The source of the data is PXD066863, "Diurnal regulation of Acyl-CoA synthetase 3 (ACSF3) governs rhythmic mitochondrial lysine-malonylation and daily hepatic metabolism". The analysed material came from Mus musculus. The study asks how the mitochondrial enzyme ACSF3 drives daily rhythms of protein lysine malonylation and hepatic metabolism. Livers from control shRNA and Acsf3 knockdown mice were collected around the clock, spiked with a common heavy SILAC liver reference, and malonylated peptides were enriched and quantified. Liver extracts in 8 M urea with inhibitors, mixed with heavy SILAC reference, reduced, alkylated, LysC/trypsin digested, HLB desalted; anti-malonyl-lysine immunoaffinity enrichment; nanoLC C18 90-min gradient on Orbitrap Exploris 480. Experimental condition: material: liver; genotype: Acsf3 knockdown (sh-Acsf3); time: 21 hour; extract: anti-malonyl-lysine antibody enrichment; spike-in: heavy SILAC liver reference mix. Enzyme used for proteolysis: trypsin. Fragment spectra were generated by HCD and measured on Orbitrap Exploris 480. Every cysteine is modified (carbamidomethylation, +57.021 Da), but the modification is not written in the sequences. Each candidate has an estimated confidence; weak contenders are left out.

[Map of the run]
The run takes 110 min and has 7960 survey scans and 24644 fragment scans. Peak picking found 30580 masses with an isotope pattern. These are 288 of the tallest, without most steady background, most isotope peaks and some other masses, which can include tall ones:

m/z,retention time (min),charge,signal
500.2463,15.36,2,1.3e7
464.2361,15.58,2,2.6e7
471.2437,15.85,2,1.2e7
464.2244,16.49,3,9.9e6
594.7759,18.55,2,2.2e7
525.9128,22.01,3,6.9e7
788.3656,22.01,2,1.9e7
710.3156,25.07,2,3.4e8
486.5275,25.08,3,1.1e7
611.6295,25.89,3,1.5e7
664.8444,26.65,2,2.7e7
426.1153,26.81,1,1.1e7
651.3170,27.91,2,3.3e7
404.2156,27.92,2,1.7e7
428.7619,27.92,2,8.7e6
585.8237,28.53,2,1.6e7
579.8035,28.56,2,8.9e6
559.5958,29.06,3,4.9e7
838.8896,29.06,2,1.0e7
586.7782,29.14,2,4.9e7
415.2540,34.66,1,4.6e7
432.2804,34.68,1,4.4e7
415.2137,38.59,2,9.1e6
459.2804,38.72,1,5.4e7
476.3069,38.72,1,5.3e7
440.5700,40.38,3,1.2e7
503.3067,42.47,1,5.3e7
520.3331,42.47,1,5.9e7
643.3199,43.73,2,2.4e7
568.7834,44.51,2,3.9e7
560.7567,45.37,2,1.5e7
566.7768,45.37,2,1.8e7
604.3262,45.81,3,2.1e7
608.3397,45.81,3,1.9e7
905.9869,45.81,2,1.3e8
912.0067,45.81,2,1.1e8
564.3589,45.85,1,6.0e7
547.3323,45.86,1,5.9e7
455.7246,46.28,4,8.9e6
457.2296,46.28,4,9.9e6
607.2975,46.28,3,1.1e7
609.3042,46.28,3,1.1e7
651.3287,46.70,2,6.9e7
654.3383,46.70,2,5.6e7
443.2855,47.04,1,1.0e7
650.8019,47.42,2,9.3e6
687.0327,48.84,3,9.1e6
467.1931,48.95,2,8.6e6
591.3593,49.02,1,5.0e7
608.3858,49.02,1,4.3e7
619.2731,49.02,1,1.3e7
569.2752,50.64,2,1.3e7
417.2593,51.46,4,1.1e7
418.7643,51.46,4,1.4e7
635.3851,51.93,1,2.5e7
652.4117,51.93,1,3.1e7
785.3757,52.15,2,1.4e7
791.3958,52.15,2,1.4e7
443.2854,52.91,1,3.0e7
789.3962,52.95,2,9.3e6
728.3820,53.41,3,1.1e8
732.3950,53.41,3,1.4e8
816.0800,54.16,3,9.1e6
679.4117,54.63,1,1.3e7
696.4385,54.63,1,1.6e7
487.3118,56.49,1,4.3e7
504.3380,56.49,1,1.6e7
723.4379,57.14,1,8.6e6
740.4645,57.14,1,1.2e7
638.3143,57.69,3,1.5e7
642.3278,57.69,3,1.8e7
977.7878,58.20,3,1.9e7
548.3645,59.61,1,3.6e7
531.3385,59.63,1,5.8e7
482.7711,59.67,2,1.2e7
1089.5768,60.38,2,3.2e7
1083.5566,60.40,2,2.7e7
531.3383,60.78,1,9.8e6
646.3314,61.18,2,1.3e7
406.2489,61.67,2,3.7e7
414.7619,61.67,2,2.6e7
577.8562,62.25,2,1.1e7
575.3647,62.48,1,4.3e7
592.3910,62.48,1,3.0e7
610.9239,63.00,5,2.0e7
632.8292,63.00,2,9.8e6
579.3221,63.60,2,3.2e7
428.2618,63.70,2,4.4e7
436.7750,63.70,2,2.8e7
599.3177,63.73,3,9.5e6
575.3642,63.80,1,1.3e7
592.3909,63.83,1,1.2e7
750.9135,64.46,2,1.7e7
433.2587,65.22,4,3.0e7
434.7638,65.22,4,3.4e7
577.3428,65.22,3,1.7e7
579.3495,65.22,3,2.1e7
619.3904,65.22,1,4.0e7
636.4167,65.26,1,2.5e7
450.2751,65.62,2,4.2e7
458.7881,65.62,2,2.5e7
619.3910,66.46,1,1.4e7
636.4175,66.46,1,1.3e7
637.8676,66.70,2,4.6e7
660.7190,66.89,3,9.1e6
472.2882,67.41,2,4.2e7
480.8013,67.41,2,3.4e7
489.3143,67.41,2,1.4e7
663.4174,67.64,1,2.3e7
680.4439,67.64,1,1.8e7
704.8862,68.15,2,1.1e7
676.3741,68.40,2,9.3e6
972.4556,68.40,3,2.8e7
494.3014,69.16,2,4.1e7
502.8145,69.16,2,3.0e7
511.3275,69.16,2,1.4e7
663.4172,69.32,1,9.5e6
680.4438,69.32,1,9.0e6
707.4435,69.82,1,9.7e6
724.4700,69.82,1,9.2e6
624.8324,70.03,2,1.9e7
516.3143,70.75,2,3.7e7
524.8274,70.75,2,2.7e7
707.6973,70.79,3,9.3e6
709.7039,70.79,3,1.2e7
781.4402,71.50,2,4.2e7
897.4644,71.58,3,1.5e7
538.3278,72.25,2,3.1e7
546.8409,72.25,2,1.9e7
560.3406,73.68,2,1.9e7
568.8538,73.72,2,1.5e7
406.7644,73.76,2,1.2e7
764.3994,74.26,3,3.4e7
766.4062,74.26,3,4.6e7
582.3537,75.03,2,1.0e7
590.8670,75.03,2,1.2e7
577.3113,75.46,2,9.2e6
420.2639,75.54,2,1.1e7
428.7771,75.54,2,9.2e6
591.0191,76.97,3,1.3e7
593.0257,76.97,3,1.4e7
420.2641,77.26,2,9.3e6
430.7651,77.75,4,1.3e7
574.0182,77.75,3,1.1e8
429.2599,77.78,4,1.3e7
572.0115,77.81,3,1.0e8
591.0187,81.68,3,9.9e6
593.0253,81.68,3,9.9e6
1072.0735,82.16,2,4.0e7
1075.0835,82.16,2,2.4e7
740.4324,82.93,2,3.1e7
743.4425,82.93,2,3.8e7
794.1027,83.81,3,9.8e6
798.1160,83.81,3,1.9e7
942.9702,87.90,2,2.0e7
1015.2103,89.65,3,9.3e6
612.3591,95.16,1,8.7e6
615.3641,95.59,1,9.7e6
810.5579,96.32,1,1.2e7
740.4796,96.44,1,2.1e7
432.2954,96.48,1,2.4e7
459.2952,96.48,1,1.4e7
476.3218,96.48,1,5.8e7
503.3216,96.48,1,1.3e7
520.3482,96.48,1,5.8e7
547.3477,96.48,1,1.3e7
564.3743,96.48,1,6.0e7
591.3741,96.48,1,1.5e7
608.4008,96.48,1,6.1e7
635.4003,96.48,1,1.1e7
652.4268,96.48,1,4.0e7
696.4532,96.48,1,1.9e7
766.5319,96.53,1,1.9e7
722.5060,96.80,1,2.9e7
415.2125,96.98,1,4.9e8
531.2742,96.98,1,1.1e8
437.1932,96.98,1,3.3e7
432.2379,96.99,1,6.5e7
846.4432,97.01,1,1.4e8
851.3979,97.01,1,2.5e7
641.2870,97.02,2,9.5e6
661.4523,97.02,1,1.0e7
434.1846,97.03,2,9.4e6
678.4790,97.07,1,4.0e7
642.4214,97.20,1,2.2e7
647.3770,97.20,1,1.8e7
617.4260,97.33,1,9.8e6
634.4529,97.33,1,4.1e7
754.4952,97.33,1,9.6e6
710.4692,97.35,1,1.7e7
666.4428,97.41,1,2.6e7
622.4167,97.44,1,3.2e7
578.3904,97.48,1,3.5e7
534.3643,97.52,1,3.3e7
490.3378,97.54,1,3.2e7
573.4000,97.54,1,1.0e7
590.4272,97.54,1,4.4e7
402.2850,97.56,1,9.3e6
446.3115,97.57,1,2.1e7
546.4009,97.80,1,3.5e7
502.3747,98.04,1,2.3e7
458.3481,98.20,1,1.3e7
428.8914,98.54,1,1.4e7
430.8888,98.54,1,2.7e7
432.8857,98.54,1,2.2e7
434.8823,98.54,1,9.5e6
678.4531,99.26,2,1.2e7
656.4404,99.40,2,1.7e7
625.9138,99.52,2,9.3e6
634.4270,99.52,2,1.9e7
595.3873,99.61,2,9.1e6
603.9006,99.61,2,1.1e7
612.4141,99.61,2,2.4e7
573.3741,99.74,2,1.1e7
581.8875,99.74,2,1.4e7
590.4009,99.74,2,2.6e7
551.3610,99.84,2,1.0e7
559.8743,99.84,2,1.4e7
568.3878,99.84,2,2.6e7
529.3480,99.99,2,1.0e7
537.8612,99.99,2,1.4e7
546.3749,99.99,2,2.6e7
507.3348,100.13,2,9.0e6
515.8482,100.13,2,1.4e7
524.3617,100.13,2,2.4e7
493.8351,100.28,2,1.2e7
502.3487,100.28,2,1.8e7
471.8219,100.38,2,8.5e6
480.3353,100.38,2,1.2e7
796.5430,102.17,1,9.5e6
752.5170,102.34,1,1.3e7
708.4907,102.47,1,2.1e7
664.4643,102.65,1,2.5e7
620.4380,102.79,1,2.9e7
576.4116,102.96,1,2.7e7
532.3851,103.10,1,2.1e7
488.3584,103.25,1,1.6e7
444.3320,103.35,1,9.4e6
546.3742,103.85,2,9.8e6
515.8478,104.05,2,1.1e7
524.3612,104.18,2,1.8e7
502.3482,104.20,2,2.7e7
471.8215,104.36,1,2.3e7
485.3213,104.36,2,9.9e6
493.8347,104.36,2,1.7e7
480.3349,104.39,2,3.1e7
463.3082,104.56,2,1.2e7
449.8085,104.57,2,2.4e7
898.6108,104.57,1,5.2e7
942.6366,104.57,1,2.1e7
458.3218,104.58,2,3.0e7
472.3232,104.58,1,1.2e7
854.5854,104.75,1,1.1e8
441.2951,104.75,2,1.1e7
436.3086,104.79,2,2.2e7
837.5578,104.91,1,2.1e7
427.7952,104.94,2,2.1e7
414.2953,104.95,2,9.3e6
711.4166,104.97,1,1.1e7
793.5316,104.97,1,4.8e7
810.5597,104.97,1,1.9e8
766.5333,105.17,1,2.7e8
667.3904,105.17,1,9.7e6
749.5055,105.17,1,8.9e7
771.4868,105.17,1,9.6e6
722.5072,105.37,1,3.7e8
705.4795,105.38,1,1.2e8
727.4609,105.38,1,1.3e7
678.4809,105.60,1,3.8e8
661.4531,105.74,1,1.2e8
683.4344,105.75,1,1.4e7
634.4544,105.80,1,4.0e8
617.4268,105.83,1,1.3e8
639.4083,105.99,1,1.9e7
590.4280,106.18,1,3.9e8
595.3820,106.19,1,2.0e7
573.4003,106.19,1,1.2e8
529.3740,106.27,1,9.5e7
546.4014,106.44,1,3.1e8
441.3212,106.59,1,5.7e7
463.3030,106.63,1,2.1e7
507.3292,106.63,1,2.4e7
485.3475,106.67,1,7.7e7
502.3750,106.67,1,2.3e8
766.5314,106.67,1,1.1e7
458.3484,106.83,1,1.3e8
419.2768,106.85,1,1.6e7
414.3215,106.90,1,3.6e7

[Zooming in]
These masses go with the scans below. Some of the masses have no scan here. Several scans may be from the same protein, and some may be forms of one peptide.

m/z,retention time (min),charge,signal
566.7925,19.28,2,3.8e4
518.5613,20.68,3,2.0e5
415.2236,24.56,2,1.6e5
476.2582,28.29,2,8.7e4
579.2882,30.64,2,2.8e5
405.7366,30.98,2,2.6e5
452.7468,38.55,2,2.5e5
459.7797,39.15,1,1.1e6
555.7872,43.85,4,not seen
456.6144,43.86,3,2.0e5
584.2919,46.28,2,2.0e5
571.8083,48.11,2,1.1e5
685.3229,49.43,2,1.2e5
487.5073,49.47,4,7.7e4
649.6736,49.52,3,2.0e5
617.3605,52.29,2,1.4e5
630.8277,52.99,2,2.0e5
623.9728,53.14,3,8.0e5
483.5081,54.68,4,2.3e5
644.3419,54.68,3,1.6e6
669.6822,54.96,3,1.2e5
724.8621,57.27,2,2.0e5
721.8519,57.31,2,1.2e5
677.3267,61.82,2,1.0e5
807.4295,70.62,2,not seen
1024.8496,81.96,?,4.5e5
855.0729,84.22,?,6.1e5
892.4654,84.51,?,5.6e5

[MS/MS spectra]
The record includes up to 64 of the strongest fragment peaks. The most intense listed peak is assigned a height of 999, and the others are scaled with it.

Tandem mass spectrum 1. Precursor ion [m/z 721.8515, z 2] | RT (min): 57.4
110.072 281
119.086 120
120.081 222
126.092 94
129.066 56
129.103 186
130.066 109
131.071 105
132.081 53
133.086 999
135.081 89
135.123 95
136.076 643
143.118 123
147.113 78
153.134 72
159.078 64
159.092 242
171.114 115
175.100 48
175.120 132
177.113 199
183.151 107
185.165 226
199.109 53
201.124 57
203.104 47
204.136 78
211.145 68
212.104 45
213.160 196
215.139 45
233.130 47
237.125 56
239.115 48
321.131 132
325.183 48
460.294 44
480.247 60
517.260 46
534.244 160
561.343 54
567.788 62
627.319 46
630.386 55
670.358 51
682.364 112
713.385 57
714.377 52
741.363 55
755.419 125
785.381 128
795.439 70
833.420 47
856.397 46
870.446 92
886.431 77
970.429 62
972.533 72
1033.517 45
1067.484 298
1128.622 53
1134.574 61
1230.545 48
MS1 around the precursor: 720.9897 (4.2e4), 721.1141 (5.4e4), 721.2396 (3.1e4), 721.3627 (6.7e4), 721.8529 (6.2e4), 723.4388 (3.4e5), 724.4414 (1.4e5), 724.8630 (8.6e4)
What each peak is: 147.113 (y1) | 204.136 (y2) | 480.247 (y4) | 627.319 (y5) | 741.363 (y6) | 856.397 (y7) | 970.429 (y8) | 1067.484 (y9) | 534.244 (y9(2+)) | 1230.545 (y10) | 213.160 (b2) | 129.103 (y1-H2O) | 185.165 (a2) | 120.081 (imm F) | 136.076 (imm Y)
Likeliest peptide: VLYPNDNFFEGK 99%
Source protein: Glycogen phosphorylase, liver form (Pygl, Q9ET01) (or a close relative)

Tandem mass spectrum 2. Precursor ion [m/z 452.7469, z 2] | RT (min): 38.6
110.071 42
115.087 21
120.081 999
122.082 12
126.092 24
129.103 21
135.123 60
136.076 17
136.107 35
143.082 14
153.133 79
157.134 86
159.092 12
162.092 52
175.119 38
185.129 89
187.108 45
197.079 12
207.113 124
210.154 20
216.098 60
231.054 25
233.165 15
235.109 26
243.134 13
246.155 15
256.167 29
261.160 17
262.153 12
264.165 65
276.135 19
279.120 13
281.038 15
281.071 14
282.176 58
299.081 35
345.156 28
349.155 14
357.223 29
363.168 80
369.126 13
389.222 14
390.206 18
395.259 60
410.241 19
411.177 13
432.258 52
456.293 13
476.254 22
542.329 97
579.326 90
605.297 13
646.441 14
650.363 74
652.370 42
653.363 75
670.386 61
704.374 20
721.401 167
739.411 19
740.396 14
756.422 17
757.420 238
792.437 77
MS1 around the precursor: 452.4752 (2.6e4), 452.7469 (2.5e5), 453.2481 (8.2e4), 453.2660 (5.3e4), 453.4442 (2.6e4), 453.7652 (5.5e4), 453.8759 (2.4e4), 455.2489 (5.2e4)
What each peak is: 153.133 (y1) | 282.176 (y2) | 395.259 (y3) | 542.329 (y4) | 670.386 (y5) | 757.420 (y6) | 235.109 (b2) | 363.168 (b3) | 135.123 (y1-H2O) | 136.107 (y1-NH3) | 264.165 (y2-H2O) | 652.370 (y5-H2O) | 653.363 (y5-NH3) | 739.411 (y6-H2O) | 740.396 (y6-NH3) | 345.156 (b3-H2O) | 207.113 (a2) | 216.098 (int SQ) | 233.165 (int FL-CO) | 243.134 (int LE) | 261.160 (int FL) | 276.135 (int QF) | 390.206 (int FLE) | 476.254 (int SQFL) | 120.081 (imm F)
Likeliest peptide: FSQFLEK(+6) 99%
Source protein: Glycogen phosphorylase, liver form (Pygl, Q9ET01)

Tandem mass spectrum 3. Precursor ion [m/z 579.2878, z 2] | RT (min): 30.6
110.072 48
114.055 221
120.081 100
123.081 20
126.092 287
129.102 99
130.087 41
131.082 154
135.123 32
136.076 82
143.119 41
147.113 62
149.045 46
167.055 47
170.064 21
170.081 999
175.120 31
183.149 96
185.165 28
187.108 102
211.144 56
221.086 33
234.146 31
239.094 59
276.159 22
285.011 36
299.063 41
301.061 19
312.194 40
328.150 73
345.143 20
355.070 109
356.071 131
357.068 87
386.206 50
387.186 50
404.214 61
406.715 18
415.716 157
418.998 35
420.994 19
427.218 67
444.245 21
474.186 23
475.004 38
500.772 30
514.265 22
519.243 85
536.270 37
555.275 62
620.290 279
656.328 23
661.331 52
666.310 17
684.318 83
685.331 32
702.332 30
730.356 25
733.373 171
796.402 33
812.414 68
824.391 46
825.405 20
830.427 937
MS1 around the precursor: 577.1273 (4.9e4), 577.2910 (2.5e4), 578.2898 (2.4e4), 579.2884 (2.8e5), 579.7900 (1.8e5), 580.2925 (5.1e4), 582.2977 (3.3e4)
What each peak is: 147.113 (y1) | 276.159 (y2) | 404.214 (y3) | 519.243 (y4) | 620.290 (y5) | 733.373 (y6) | 830.427 (y7) | 415.716 (y7(2+)) | 114.055 (b1) | 328.150 (b2) | 129.102 (y1-H2O) | 130.087 (y1-NH3) | 386.206 (y3-H2O) | 387.186 (y3-NH3) | 812.414 (y7-H2O) | 406.715 (y7-H2O(2+)) | 312.194 (int PLT) | 345.143 (int TDQ) | 427.218 (int PLTD) | 474.186 (int TDQE) | 555.275 (int PLTDQ) | 684.318 (int PLTDQE)
Likeliest peptide: (ac)-AK(mal)PLTDQEK 99%
Source protein: Glycogen phosphorylase, liver form (Pygl, Q9ET01)

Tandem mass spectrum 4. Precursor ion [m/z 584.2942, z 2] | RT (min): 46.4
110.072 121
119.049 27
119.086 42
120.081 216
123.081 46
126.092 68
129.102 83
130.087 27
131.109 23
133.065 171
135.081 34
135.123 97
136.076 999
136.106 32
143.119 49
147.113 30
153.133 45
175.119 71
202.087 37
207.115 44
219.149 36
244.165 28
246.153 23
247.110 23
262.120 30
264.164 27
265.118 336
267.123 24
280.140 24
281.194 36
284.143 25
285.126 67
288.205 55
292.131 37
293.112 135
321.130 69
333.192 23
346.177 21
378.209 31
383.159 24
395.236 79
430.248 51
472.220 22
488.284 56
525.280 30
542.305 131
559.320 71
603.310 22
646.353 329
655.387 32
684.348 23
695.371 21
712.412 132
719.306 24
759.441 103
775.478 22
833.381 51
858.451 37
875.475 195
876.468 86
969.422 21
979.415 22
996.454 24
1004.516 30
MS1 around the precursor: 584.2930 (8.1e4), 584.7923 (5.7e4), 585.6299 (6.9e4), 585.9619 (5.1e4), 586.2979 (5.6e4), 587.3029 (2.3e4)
What each peak is: 153.133 (y1) | 281.194 (y2) | 395.236 (y3) | 542.305 (y4) | 655.387 (y5) | 712.412 (y6) | 875.475 (y7) | 1004.516 (y8) | 293.112 (b2) | 135.123 (y1-H2O) | 136.106 (y1-NH3) | 264.164 (y2-NH3) | 378.209 (y3-NH3) | 525.280 (y4-NH3) | 858.451 (y7-NH3) | 265.118 (a2) | 262.120 (int FN) | 120.081 (imm F) | 136.076 (imm Y)
Likeliest peptide: YEYGIFNQK(+6) 99%
Source protein: Glycogen phosphorylase, liver form (Pygl, Q9ET01)

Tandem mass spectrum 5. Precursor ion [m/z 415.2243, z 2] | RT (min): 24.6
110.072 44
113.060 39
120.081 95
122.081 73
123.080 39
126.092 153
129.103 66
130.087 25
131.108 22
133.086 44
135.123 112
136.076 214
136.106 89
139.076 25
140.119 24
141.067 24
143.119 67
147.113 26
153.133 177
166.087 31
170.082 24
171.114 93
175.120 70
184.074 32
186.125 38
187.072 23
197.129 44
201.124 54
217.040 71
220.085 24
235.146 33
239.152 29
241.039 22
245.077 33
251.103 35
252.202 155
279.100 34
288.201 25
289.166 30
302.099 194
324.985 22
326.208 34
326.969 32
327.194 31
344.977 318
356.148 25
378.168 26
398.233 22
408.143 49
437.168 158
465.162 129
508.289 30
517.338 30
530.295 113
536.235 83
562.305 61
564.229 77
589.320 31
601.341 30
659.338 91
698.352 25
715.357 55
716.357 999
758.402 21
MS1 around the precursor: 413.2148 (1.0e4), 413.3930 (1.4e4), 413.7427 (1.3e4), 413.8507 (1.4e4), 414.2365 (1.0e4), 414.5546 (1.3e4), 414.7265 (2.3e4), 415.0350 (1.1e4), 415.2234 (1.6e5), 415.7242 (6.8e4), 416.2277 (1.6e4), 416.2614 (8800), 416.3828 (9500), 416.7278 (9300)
What each peak is: 153.133 (y1) | 252.202 (y2) | 530.295 (y4) | 659.338 (y5) | 716.357 (y6) | 171.114 (b2) | 135.123 (y1-H2O) | 136.106 (y1-NH3) | 698.352 (y6-H2O) | 143.119 (a2) | 187.072 (int GE) | 245.077 (int ED) | 251.103 (int DY-CO) | 279.100 (int DY) | 302.099 (int GED) | 378.168 (int DYV) | 408.143 (int EDY) | 465.162 (int GEDY) | 136.076 (imm Y)
Likeliest peptide: IGEDYVK(+6) 99%
Source protein: Glycogen phosphorylase, liver form (Pygl, Q9ET01)

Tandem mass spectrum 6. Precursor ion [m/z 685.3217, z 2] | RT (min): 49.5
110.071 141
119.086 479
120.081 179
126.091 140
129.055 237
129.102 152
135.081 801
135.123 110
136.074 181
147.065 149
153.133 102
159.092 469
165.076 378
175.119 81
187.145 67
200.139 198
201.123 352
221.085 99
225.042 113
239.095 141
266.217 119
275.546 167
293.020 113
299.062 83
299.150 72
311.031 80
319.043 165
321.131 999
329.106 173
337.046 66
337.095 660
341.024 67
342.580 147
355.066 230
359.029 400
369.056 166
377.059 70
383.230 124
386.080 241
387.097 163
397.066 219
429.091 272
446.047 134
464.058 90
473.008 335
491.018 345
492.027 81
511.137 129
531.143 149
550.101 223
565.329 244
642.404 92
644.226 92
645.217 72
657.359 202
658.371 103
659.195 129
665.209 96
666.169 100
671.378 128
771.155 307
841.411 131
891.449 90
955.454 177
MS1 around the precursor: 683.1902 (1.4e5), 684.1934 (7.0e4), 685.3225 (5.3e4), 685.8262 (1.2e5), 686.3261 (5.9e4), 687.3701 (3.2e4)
What each peak is: 153.133 (y1) | 266.217 (y2) | 565.329 (y5) | 841.411 (y7) | 955.454 (y8) | 135.123 (y1-H2O) | 891.449 (y8-CH4SO) | 201.123 (a2) | 159.092 (imm W)
Likeliest peptide: DIWNM(ox)EPSDLK(+6) 60%
Source protein: Glycogen phosphorylase, liver form (Pygl, Q9ET01), if the peptide is right

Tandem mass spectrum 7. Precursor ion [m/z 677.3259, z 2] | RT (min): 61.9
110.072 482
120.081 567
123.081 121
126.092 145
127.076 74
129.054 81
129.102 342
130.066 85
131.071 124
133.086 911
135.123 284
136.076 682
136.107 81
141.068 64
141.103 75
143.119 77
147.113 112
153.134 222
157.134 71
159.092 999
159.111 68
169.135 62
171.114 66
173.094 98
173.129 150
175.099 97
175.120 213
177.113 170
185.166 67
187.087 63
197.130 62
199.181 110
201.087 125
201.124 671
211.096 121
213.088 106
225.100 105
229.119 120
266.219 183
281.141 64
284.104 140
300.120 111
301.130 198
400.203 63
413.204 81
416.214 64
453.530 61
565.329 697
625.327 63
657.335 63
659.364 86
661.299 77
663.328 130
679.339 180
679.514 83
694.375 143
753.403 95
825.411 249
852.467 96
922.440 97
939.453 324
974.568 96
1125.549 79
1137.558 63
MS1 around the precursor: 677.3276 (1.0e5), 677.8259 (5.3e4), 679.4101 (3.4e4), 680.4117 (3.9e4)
What each peak is: 153.134 (y1) | 266.219 (y2) | 565.329 (y5) | 694.375 (y6) | 825.411 (y7) | 413.204 (y7(2+)) | 939.453 (y8) | 1125.549 (y9) | 229.119 (b2) | 135.123 (y1-H2O) | 136.107 (y1-NH3) | 922.440 (y8-NH3) | 201.124 (a2) | 300.120 (int PSD) | 159.092 (imm W)
Likeliest peptide: DIWNMEPSDLK(+6) 99%
Source protein: Glycogen phosphorylase, liver form (Pygl, Q9ET01)

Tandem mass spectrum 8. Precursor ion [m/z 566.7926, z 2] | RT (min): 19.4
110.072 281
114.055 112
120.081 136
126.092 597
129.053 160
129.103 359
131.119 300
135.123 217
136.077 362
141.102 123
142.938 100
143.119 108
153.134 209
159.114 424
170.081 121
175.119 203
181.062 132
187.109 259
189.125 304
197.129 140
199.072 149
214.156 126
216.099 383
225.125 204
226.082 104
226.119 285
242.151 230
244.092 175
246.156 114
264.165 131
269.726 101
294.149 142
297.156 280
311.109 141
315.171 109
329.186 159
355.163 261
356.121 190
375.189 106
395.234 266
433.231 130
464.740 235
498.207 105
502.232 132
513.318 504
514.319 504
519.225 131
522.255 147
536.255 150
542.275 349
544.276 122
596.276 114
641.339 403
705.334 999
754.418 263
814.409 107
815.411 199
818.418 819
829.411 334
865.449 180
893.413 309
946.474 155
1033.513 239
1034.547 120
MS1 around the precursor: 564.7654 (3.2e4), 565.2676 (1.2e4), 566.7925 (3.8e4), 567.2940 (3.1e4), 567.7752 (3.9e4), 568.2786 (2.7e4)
What each peak is: 153.134 (y1) | 395.234 (y3) | 542.275 (y4) | 705.334 (y5) | 818.418 (y6) | 946.474 (y7) | 1033.513 (y8) | 187.109 (b2) | 315.171 (b3) | 135.123 (y1-H2O) | 264.165 (y2-NH3) | 641.339 (y5-CH4SO) | 754.418 (y6-CH4SO) | 297.156 (b3-H2O) | 159.114 (a2) | 329.186 (int SQL) | 136.077 (imm Y)
Likeliest peptide: VSQLYM(ox)NQK(+6) 99%
Source protein: Glycogen phosphorylase, liver form (Pygl, Q9ET01)

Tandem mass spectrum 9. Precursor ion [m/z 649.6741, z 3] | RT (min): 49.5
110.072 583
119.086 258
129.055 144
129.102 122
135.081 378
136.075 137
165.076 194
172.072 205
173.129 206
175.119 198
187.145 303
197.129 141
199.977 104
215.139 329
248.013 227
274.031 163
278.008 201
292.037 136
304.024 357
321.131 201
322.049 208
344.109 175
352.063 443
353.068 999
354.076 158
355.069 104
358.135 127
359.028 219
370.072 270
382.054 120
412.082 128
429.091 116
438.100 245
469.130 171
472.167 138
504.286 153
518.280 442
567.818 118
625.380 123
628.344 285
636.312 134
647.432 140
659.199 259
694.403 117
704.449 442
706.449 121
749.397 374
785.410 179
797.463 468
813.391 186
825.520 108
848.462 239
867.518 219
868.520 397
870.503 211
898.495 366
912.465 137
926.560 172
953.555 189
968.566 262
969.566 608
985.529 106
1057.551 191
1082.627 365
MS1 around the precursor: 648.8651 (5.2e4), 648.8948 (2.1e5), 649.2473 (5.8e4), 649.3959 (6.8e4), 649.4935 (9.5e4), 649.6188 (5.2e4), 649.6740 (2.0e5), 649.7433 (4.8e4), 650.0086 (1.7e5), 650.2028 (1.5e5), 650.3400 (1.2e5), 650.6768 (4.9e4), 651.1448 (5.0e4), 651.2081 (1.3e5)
What each peak is: 175.119 (y1) | 813.391 (y6) | 912.465 (y7) | 625.380 (b5) | 785.410 (b6) | 898.495 (b7) | 518.280 (b8(2+)) | 567.818 (b9(2+)) | 636.312 (y5-CH4SO) | 749.397 (y6-CH4SO) | 848.462 (y7-CH4SO) | 985.529 (y8-CH4SO) | 870.503 (a7) | 628.344 (precursor-CH4SO(3+)) | 110.072 (imm H) | 136.075 (imm Y)
Likeliest peptide: RQLLNCLHVITM(ox)YNR 90%
Source protein: Glycogen phosphorylase, liver form (Pygl, Q9ET01)

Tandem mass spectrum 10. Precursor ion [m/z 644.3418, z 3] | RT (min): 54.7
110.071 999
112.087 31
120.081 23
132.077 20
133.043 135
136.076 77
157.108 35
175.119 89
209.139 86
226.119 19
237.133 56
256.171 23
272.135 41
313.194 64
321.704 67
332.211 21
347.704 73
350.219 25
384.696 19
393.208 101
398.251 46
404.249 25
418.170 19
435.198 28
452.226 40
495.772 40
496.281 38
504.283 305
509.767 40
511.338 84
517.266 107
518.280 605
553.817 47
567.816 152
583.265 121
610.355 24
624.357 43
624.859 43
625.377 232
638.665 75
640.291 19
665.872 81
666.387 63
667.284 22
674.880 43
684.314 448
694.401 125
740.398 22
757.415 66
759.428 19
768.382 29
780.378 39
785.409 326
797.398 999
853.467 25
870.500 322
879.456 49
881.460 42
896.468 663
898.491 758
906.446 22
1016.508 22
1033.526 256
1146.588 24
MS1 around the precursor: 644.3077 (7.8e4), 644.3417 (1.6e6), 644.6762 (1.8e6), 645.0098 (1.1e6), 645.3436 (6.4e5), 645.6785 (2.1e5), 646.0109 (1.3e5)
Relative to scan 9, this peptide measures about 16.00 Da lighter. The peaks in common include that scan's b5, b6, b7, b8(2+), b9(2+) and y1. Moved by the same mass: scan 9's y6 to 797.398, y7 to 896.468.
What each peak is: 175.119 (y1) | 452.226 (y3) | 583.265 (y4) | 684.314 (y5) | 797.398 (y6) | 896.468 (y7) | 1033.526 (y8) | 517.266 (y8(2+)) | 398.251 (b3) | 511.338 (b4) | 256.171 (b4(2+)) | 625.377 (b5) | 313.194 (b5(2+)) | 785.409 (b6) | 393.208 (b6(2+)) | 898.491 (b7) | 518.280 (b8(2+)) | 567.816 (b9(2+)) | 624.357 (b10(2+)) | 674.880 (b11(2+)) | 740.398 (b12(2+)) | 157.108 (y1-H2O) | 272.135 (y2-NH3) | 435.198 (y3-NH3) | 667.284 (y5-NH3) | 780.378 (y6-NH3) | 1016.508 (y8-NH3) | 768.382 (b6-NH3) | 384.696 (b6-NH3(2+)) | 881.460 (b7-NH3) | 509.767 (b8-NH3(2+)) | 665.872 (b11-H2O(2+)) | 757.415 (a6) | 870.500 (a7) | 638.665 (precursor-NH3(3+)) | 209.139 (int HV-CO) | 237.133 (int HV) | 350.219 (int LHV) | 110.071 (imm H) | 112.087 (imm R-NH3) | 133.043 (imm C(cam)) | 136.076 (imm Y) | 624.859 (b10(2+) iso1)
Likeliest peptide: RQLLNCLHVITMYNR 99%
Source protein: Glycogen phosphorylase, liver form (Pygl, Q9ET01)

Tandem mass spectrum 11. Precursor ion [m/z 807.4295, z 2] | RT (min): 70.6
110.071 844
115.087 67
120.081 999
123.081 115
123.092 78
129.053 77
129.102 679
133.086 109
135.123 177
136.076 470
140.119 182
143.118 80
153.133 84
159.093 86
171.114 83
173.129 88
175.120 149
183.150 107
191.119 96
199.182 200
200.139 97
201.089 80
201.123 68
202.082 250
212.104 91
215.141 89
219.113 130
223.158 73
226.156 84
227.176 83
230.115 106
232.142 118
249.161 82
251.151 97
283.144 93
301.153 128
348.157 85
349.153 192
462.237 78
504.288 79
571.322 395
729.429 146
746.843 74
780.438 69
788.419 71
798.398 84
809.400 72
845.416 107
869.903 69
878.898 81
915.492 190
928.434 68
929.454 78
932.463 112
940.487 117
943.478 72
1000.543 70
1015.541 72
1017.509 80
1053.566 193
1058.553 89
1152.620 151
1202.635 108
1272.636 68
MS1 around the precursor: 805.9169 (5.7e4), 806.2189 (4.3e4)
What each peak is: 153.133 (y1) | 504.288 (y4) | 780.438 (y6) | 1053.566 (y8) | 1152.620 (y9) | 202.082 (b2) | 349.153 (b3) | 462.237 (b4) | 135.123 (y1-H2O) | 110.071 (imm H) | 120.081 (imm F) | 136.076 (imm Y)
Likeliest peptide: SNFLVLCYLHDVK(+6) 70%
Source protein: Prolyl endopeptidase (Prep, Q9QUR6), if the peptide is right

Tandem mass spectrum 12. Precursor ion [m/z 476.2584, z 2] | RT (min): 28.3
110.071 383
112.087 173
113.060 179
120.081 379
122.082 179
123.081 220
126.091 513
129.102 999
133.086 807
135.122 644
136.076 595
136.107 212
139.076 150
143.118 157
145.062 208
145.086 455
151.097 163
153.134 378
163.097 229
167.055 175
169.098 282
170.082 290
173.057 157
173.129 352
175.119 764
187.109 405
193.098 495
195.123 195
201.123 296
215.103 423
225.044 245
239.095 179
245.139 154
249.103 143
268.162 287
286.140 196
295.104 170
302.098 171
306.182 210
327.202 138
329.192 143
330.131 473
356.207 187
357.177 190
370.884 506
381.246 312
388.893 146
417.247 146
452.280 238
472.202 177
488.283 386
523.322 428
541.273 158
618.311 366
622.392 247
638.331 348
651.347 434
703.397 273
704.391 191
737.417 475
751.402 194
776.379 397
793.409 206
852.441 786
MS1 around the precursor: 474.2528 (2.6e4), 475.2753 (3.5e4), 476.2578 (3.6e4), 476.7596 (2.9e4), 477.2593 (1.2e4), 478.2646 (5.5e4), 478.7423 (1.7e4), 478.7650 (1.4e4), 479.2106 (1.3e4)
What each peak is: 153.134 (y1) | 268.162 (y2) | 381.246 (y3) | 452.280 (y4) | 523.322 (y5) | 622.392 (y6) | 737.417 (y7) | 852.441 (y8) | 215.103 (b2) | 330.131 (b3) | 135.122 (y1-H2O) | 136.107 (y1-NH3) | 187.109 (a2) | 286.140 (int DVA) | 357.177 (int DVAA)
Likeliest peptide: VDDVAALDK(+6) 99%
Source protein: Glycogen phosphorylase, liver form (Pygl, Q9ET01)

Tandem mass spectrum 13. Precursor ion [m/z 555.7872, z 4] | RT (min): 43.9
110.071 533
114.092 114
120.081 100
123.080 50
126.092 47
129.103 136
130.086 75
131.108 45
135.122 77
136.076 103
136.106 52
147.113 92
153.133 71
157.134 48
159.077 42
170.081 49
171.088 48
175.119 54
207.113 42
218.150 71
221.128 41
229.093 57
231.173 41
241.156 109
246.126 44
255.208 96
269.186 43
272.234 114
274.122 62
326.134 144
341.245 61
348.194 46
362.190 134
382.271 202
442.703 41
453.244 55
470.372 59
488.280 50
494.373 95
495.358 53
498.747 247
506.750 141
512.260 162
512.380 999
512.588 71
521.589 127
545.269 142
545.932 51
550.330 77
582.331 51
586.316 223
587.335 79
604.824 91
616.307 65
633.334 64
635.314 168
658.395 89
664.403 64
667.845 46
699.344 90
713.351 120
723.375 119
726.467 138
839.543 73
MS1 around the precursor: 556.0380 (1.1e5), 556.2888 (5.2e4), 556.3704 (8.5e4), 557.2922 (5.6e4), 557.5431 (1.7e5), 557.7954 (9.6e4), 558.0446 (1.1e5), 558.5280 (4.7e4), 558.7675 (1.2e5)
What each peak is: 147.113 (y1) | 218.150 (y2) | 488.280 (y5) | 658.395 (y7) | 506.750 (y10(2+)) | 586.316 (b5) | 723.375 (b6) | 362.190 (b6(2+)) | 498.747 (b8(2+)) | 604.824 (b10(2+)) | 633.334 (b11(2+)) | 713.351 (b12(2+)) | 521.589 (b13(3+)) | 545.269 (b14(3+)) | 616.307 (b16(3+)) | 635.314 (b17(3+)) | 129.103 (y1-H2O) | 130.086 (y1-NH3) | 110.071 (imm H)
Likeliest peptide: RINMAHLCIVGCHAVNGVAK 99%
Source protein: Glycogen phosphorylase, liver form (Pygl, Q9ET01)

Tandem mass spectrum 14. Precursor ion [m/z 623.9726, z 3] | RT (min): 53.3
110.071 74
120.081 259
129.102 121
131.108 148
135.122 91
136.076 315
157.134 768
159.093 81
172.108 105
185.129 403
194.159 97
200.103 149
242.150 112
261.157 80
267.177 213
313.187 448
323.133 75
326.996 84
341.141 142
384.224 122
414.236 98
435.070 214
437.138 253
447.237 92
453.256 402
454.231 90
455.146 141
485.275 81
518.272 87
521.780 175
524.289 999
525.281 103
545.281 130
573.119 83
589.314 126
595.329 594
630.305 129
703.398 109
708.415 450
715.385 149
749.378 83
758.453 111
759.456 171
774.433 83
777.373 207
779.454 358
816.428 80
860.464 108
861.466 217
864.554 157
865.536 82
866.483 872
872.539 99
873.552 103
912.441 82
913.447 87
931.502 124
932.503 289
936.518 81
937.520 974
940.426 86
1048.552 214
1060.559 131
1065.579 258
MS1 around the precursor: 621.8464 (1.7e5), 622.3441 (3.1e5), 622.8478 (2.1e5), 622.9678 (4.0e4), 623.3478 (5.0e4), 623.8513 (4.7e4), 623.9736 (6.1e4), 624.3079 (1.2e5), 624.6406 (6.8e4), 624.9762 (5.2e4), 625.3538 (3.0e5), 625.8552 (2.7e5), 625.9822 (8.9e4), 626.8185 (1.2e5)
What each peak is: 545.281 (y4) | 715.385 (y6) | 816.428 (y7) | 630.305 (b4) | 777.373 (b5) | 913.447 (y8-NH3) | 749.378 (a5) | 120.081 (imm F) | 136.076 (imm Y)
Likeliest peptide: RYFYFYNTGLQNQR 90%
Source protein: Prolyl endopeptidase (Prep, Q9QUR6)

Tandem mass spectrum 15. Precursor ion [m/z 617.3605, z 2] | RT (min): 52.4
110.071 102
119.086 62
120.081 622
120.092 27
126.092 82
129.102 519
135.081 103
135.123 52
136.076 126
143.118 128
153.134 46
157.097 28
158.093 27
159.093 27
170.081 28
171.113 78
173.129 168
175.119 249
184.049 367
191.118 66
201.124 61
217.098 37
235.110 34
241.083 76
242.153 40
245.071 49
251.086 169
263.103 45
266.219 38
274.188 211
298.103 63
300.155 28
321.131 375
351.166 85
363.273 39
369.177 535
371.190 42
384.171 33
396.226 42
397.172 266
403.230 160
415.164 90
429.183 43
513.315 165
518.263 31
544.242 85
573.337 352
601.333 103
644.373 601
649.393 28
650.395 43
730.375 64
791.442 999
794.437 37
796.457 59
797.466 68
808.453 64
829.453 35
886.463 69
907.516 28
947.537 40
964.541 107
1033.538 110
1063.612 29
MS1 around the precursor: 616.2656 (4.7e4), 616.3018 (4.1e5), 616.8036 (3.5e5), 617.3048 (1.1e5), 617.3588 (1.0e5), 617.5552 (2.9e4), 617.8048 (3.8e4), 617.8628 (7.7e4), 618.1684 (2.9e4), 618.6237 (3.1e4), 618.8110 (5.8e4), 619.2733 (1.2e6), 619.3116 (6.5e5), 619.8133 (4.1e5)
What each peak is: 153.134 (y1) | 266.219 (y2) | 808.453 (y7) | 907.516 (y8) | 964.541 (y9) | 1063.612 (y10) | 171.113 (b2) | 135.123 (y1-H2O) | 143.118 (a2)
Likeliest peptide: GIVGVENVAELK(+6) 50%
Source protein: Glycogen phosphorylase, liver form (Pygl, Q9ET01), if the peptide is right

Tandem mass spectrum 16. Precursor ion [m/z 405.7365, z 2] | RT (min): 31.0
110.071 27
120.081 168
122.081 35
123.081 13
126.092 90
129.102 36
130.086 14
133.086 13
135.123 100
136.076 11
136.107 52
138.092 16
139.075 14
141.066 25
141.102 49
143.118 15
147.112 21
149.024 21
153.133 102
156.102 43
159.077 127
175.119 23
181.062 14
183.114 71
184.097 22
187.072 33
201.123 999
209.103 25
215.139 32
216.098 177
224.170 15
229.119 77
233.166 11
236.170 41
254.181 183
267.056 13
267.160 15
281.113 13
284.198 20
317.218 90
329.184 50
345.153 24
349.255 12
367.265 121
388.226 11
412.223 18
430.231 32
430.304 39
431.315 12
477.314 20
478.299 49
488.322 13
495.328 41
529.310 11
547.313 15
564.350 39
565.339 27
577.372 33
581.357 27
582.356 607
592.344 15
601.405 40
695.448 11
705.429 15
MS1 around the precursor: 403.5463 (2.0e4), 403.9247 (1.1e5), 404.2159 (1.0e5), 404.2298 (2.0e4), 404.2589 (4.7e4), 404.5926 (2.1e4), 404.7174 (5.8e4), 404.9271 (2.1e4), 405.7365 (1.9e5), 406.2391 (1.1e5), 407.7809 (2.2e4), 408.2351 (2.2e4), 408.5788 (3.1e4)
What each peak is: 153.133 (y1) | 254.181 (y2) | 367.265 (y3) | 495.328 (y4) | 582.356 (y5) | 229.119 (b2) | 135.123 (y1-H2O) | 136.107 (y1-NH3) | 236.170 (y2-H2O) | 349.255 (y3-H2O) | 477.314 (y4-H2O) | 478.299 (y4-NH3) | 564.350 (y5-H2O) | 201.123 (a2) | 215.139 (int LT) | 216.098 (int SQ) | 329.184 (int LSQ) | 430.231 (int SQLT)
Likeliest peptide: DLSQLTK(+6) 99%
Source protein: Glycogen phosphorylase, liver form (Pygl, Q9ET01) (or a close relative)

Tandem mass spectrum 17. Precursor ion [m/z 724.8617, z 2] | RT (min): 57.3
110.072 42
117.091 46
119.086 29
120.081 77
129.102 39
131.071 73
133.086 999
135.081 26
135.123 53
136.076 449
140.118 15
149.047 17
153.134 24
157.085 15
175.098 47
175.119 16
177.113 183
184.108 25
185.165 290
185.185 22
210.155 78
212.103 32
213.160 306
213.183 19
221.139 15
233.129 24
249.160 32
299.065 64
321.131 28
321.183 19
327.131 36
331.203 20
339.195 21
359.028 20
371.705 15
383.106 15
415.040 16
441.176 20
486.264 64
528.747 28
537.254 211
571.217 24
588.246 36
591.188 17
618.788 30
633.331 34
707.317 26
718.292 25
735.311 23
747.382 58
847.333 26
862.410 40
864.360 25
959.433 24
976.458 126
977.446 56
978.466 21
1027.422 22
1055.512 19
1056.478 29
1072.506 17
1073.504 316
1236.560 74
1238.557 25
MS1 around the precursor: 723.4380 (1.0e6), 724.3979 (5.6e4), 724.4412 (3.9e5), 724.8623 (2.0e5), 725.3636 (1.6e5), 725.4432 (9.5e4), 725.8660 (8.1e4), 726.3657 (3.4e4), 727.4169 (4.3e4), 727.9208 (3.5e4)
Relative to scan 1, the neutral mass is about 6.02 Da heavier. Recurring here: scan 1's b2. Moved by the same mass: scan 1's y1 to 153.134, y2 to 210.155, y4 to 486.264, y5 to 633.331, y6 to 747.382.
What each peak is: 153.134 (y1) | 210.155 (y2) | 339.195 (y3) | 486.264 (y4) | 633.331 (y5) | 747.382 (y6) | 862.410 (y7) | 976.458 (y8) | 1073.504 (y9) | 537.254 (y9(2+)) | 1236.560 (y10) | 618.788 (y10(2+)) | 213.160 (b2) | 135.123 (y1-H2O) | 321.183 (y3-H2O) | 959.433 (y8-NH3) | 1056.478 (y9-NH3) | 528.747 (y9-NH3(2+)) | 185.165 (a2) | 184.108 (int PN-CO) | 212.103 (int PN) | 327.131 (int PND) | 441.176 (int PNDN) | 588.246 (int PNDNF) | 735.311 (int PNDNFF) | 120.081 (imm F) | 136.076 (imm Y)
Likeliest peptide: VLYPNDNFFEGK(+6) 99%
Source protein: Glycogen phosphorylase, liver form (Pygl, Q9ET01) (or a close relative)

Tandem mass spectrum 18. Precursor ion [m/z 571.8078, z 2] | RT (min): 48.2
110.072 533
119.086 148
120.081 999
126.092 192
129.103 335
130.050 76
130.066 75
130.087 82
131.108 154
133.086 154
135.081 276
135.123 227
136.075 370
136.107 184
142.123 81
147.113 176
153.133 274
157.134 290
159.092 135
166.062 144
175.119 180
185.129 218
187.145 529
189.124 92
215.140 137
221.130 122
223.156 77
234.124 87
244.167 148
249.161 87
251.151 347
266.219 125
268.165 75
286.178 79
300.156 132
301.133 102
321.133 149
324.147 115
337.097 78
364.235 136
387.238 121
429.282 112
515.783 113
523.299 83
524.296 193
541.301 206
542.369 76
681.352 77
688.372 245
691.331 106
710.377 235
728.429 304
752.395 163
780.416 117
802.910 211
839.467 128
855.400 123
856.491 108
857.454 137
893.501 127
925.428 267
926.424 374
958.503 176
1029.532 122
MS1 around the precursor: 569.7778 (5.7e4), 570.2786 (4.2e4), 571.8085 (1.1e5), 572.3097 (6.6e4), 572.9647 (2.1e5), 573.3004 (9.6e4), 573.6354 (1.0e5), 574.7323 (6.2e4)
What each peak is: 153.133 (y1) | 387.238 (y3) | 524.296 (y4) | 710.377 (y5) | 857.454 (y6) | 958.503 (y7) | 1029.532 (y8) | 185.129 (b2) | 286.178 (b3) | 135.123 (y1-H2O) | 136.107 (y1-NH3) | 268.165 (b3-H2O) | 157.134 (a2) | 110.072 (imm H) | 120.081 (imm F) | 136.075 (imm Y) | 159.092 (imm W)
Likeliest peptide: LATFWHYAK(+6) 99%
Source protein: ATP synthase F(0) complex subunit g, mitochondrial (Atp5mg, Q9CPQ8)

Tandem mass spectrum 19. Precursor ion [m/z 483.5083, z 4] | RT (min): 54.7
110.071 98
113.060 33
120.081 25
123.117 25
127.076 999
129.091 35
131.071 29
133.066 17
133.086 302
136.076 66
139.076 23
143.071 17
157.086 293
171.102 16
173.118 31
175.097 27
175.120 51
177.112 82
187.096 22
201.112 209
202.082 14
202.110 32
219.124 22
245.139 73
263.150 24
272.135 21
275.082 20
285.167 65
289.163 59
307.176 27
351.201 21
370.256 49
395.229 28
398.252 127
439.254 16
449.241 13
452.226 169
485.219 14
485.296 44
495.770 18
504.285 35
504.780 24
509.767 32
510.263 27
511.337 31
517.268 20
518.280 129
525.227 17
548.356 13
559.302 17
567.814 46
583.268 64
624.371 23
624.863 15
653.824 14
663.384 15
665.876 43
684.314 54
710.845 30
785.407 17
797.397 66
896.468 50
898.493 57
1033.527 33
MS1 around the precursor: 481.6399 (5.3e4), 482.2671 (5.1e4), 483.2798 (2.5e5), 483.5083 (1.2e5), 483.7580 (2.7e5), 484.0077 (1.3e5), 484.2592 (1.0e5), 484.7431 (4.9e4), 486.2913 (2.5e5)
The same neutral mass as scan 10, at another charge and at about the same time. Shared peaks include scan 10's y1, y3, y4, y5, y6, y7, y8 and y8(2+).
What each peak is: 175.120 (y1) | 289.163 (y2) | 452.226 (y3) | 583.268 (y4) | 684.314 (y5) | 797.397 (y6) | 896.468 (y7) | 1033.527 (y8) | 517.268 (y8(2+)) | 653.824 (y10(2+)) | 710.845 (y11(2+)) | 285.167 (b2) | 398.252 (b3) | 511.337 (b4) | 785.407 (b6) | 898.493 (b7) | 518.280 (b8(2+)) | 567.814 (b9(2+)) | 272.135 (y2-NH3) | 509.767 (b8-NH3(2+)) | 559.302 (b9-NH3(2+)) | 665.876 (b11-H2O(2+)) | 370.256 (a3) | 525.227 (int NCLH) | 110.071 (imm H) | 136.076 (imm Y)
Likeliest peptide: RQLLNCLHVITMYNR 99%
Source protein: Glycogen phosphorylase, liver form (Pygl, Q9ET01)

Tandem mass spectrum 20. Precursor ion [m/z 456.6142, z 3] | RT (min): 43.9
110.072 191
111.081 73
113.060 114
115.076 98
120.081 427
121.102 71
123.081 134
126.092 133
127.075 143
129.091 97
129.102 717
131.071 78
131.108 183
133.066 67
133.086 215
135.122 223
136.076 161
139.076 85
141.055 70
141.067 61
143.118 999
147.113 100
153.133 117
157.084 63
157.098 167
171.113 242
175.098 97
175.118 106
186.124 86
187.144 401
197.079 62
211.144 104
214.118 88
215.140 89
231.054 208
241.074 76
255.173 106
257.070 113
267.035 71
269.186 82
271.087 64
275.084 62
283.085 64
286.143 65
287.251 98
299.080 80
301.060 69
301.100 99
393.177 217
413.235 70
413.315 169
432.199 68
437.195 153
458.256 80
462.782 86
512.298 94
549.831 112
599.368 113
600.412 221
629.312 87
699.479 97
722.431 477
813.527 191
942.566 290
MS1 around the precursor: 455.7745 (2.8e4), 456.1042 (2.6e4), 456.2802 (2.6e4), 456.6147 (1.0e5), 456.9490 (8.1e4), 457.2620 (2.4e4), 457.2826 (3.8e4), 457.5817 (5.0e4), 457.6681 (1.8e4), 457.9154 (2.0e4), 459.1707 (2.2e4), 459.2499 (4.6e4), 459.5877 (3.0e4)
What each peak is: 153.133 (y1) | 287.251 (y2) | 600.412 (y5) | 699.479 (y6) | 813.527 (y7) | 942.566 (y8) | 549.831 (y10(2+)) | 599.368 (y11(2+)) | 171.113 (b2) | 135.122 (y1-H2O) | 462.782 (y8-H2O(2+)) | 143.118 (a2) | 286.143 (int GVE)
Likeliest peptide: GIVGVENVAELK(+6)K(+6) 99%
Source protein: Glycogen phosphorylase, liver form (Pygl, Q9ET01)

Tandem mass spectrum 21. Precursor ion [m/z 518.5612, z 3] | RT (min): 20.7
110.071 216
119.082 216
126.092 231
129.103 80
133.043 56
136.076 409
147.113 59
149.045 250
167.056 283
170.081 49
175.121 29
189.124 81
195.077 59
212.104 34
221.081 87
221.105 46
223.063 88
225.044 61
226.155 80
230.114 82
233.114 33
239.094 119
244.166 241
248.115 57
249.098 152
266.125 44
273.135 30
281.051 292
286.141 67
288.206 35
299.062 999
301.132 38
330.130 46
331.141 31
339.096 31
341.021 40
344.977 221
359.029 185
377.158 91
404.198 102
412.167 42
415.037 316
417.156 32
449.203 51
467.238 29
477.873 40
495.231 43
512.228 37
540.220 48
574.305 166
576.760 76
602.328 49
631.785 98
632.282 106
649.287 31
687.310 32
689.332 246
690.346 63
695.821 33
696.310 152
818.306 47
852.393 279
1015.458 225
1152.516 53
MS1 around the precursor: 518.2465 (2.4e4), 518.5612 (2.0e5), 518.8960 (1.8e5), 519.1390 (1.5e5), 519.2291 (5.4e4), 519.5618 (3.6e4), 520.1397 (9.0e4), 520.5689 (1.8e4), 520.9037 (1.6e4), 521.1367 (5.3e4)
What each peak is: 147.113 (y1) | 244.166 (y2) | 404.198 (y3) | 230.114 (b2) | 495.231 (b4) | 129.103 (y1-H2O) | 226.155 (y2-H2O) | 301.132 (y4-NH3(2+)) | 212.104 (b2-H2O) | 467.238 (a4) | 110.071 (imm H) | 133.043 (imm C(cam)) | 136.076 (imm Y)
Likeliest peptide: TQQHYYDK(mal)CPK 99%
Source protein: Glycogen phosphorylase, liver form (Pygl, Q9ET01)

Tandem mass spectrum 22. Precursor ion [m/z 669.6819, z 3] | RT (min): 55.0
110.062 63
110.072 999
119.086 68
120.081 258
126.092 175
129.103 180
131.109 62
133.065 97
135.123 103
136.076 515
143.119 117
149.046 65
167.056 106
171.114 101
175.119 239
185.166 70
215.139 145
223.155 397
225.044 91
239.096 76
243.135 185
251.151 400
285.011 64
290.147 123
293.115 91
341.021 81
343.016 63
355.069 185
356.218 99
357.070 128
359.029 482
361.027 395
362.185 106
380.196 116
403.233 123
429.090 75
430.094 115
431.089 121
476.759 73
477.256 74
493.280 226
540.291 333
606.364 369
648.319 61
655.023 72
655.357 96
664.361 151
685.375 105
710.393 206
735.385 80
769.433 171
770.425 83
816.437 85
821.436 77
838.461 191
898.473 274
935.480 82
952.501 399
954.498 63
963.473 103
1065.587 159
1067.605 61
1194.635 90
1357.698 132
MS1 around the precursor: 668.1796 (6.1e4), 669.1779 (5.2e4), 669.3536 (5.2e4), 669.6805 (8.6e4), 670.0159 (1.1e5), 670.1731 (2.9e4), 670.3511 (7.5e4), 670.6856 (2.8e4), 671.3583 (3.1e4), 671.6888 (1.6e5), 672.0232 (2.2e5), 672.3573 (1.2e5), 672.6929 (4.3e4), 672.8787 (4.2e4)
What each peak is: 175.119 (y1) | 290.147 (y2) | 403.233 (y3) | 540.291 (y4) | 251.151 (b2) | 380.196 (b3) | 493.280 (b4) | 606.364 (b5) | 769.433 (b6) | 898.473 (b7) | 362.185 (b3-H2O) | 223.155 (a2) | 215.139 (int LE-CO) | 243.135 (int LE) | 293.115 (int YE) | 356.218 (int LEI) | 110.072 (imm H) | 136.076 (imm Y)
Likeliest peptide: HLEIIYEINQK(mal)HLDR 99%
Source protein: Glycogen phosphorylase, liver form (Pygl, Q9ET01)

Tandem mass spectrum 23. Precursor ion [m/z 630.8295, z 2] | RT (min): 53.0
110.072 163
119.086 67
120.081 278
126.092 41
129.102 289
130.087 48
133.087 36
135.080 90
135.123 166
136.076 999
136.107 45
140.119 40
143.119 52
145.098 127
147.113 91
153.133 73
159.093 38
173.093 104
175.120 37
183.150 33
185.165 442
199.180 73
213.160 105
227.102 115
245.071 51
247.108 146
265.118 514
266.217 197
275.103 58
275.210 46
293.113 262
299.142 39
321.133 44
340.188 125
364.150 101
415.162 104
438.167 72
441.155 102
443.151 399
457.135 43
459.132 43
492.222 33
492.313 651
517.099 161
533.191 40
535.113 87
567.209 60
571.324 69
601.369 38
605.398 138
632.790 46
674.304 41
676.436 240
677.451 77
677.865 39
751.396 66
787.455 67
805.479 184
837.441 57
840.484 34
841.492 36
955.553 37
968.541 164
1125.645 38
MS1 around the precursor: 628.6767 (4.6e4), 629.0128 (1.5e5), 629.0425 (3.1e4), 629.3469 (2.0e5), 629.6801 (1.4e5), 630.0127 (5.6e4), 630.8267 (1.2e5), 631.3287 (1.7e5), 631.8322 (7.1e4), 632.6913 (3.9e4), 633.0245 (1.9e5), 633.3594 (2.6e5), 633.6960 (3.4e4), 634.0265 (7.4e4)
What each peak is: 153.133 (y1) | 266.217 (y2) | 492.313 (y4) | 605.398 (y5) | 676.436 (y6) | 805.479 (y7) | 968.541 (y8) | 293.113 (b2) | 135.123 (y1-H2O) | 136.107 (y1-NH3) | 275.103 (b2-H2O) | 438.167 (b3-H2O) | 567.209 (b4-H2O) | 265.118 (a2) | 227.102 (int PE) | 340.188 (int LPE) | 364.150 (int YEA) | 136.076 (imm Y)
Likeliest peptide: EYYEALPELK(+6) 99%
Source protein: Glycogen phosphorylase, liver form (Pygl, Q9ET01)

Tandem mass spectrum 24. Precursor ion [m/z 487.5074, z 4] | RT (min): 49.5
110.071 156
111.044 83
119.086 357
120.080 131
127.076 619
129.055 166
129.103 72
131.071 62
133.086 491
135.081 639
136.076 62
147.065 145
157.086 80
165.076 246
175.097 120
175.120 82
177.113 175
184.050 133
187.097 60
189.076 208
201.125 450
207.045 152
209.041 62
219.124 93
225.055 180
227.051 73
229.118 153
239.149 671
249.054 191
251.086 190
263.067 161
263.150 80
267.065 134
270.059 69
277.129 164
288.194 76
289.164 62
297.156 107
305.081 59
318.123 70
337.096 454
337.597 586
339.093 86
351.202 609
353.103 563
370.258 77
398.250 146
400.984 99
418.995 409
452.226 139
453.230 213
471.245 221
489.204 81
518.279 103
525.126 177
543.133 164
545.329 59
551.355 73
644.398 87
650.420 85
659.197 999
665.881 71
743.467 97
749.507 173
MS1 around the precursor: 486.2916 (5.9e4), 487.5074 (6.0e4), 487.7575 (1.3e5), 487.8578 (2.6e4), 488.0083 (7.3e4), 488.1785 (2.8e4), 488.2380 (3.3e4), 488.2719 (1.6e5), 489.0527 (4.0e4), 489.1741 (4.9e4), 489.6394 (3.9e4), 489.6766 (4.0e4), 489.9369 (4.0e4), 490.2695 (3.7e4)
Against scan 19, the neutral mass is about 16.00 Da heavier. The peaks in common include scan 19's b3, b8(2+), y1, y2 and y3.
What each peak is: 175.120 (y1) | 289.164 (y2) | 452.226 (y3) | 398.250 (b3) | 518.279 (b8(2+)) | 665.881 (b11-H2O(2+)) | 370.258 (a3) | 110.071 (imm H) | 136.076 (imm Y)
Likeliest peptide: RQLLNCLHVITM(ox)YNR 90%
Source protein: Glycogen phosphorylase, liver form (Pygl, Q9ET01)

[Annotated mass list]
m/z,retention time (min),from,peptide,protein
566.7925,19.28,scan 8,VSQLYM(ox)NQK(+6),Pygl
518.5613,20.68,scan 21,TQQHYYDK(mal)CPK,Pygl
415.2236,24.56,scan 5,IGEDYVK(+6),Pygl
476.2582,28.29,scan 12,VDDVAALDK(+6),Pygl
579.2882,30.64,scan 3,(ac)-AK(mal)PLTDQEK,Pygl
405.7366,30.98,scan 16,DLSQLTK(+6),Pygl (or a close relative)
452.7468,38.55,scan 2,FSQFLEK(+6),Pygl
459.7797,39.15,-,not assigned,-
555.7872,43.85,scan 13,RINMAHLCIVGCHAVNGVAK,Pygl
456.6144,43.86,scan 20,GIVGVENVAELK(+6)K(+6),Pygl
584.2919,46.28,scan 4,YEYGIFNQK(+6),Pygl
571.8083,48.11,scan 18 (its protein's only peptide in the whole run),LATFWHYAK(+6),Atp5mg (rests on one peptide)
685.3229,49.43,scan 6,DIWNM(ox)EPSDLK(+6) (uncertain),"Pygl, if the peptide is right"
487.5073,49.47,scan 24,RQLLNCLHVITM(ox)YNR,Pygl
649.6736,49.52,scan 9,RQLLNCLHVITM(ox)YNR,Pygl
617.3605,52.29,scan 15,GIVGVENVAELK(+6) (uncertain),"Pygl, if the peptide is right"
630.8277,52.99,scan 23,EYYEALPELK(+6),Pygl
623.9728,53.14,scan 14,RYFYFYNTGLQNQR,Prep
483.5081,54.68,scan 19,RQLLNCLHVITMYNR,Pygl
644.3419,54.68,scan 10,RQLLNCLHVITMYNR,Pygl
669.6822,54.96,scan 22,HLEIIYEINQK(mal)HLDR,Pygl
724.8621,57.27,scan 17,VLYPNDNFFEGK(+6),Pygl (or a close relative)
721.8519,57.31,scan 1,VLYPNDNFFEGK,Pygl (or a close relative)
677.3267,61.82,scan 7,DIWNMEPSDLK(+6),Pygl
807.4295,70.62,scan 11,SNFLVLCYLHDVK(+6) (uncertain),"Prep, if the peptide is right"
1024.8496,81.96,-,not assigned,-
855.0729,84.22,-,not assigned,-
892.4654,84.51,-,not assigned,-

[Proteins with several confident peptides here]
- Scans 1, 2, 3, 4, 5, 7, 8, 9, 10, 12, 13, 16, 17, 19, 20, 21, 22, 23 and 24: 15 peptides of Glycogen phosphorylase, liver form (Pygl, Q9ET01). These scans cover residues 2-10, 18-30, 71-81, 162-170, 279-290, 400-414, 439-458, 508-521, 546-552, 576-590, 716-724, 731-740, 788-796 and 824-834 of its 850 residues. 2 of the peptides could also come from a close relative. Scans 6 and 15 may belong here too.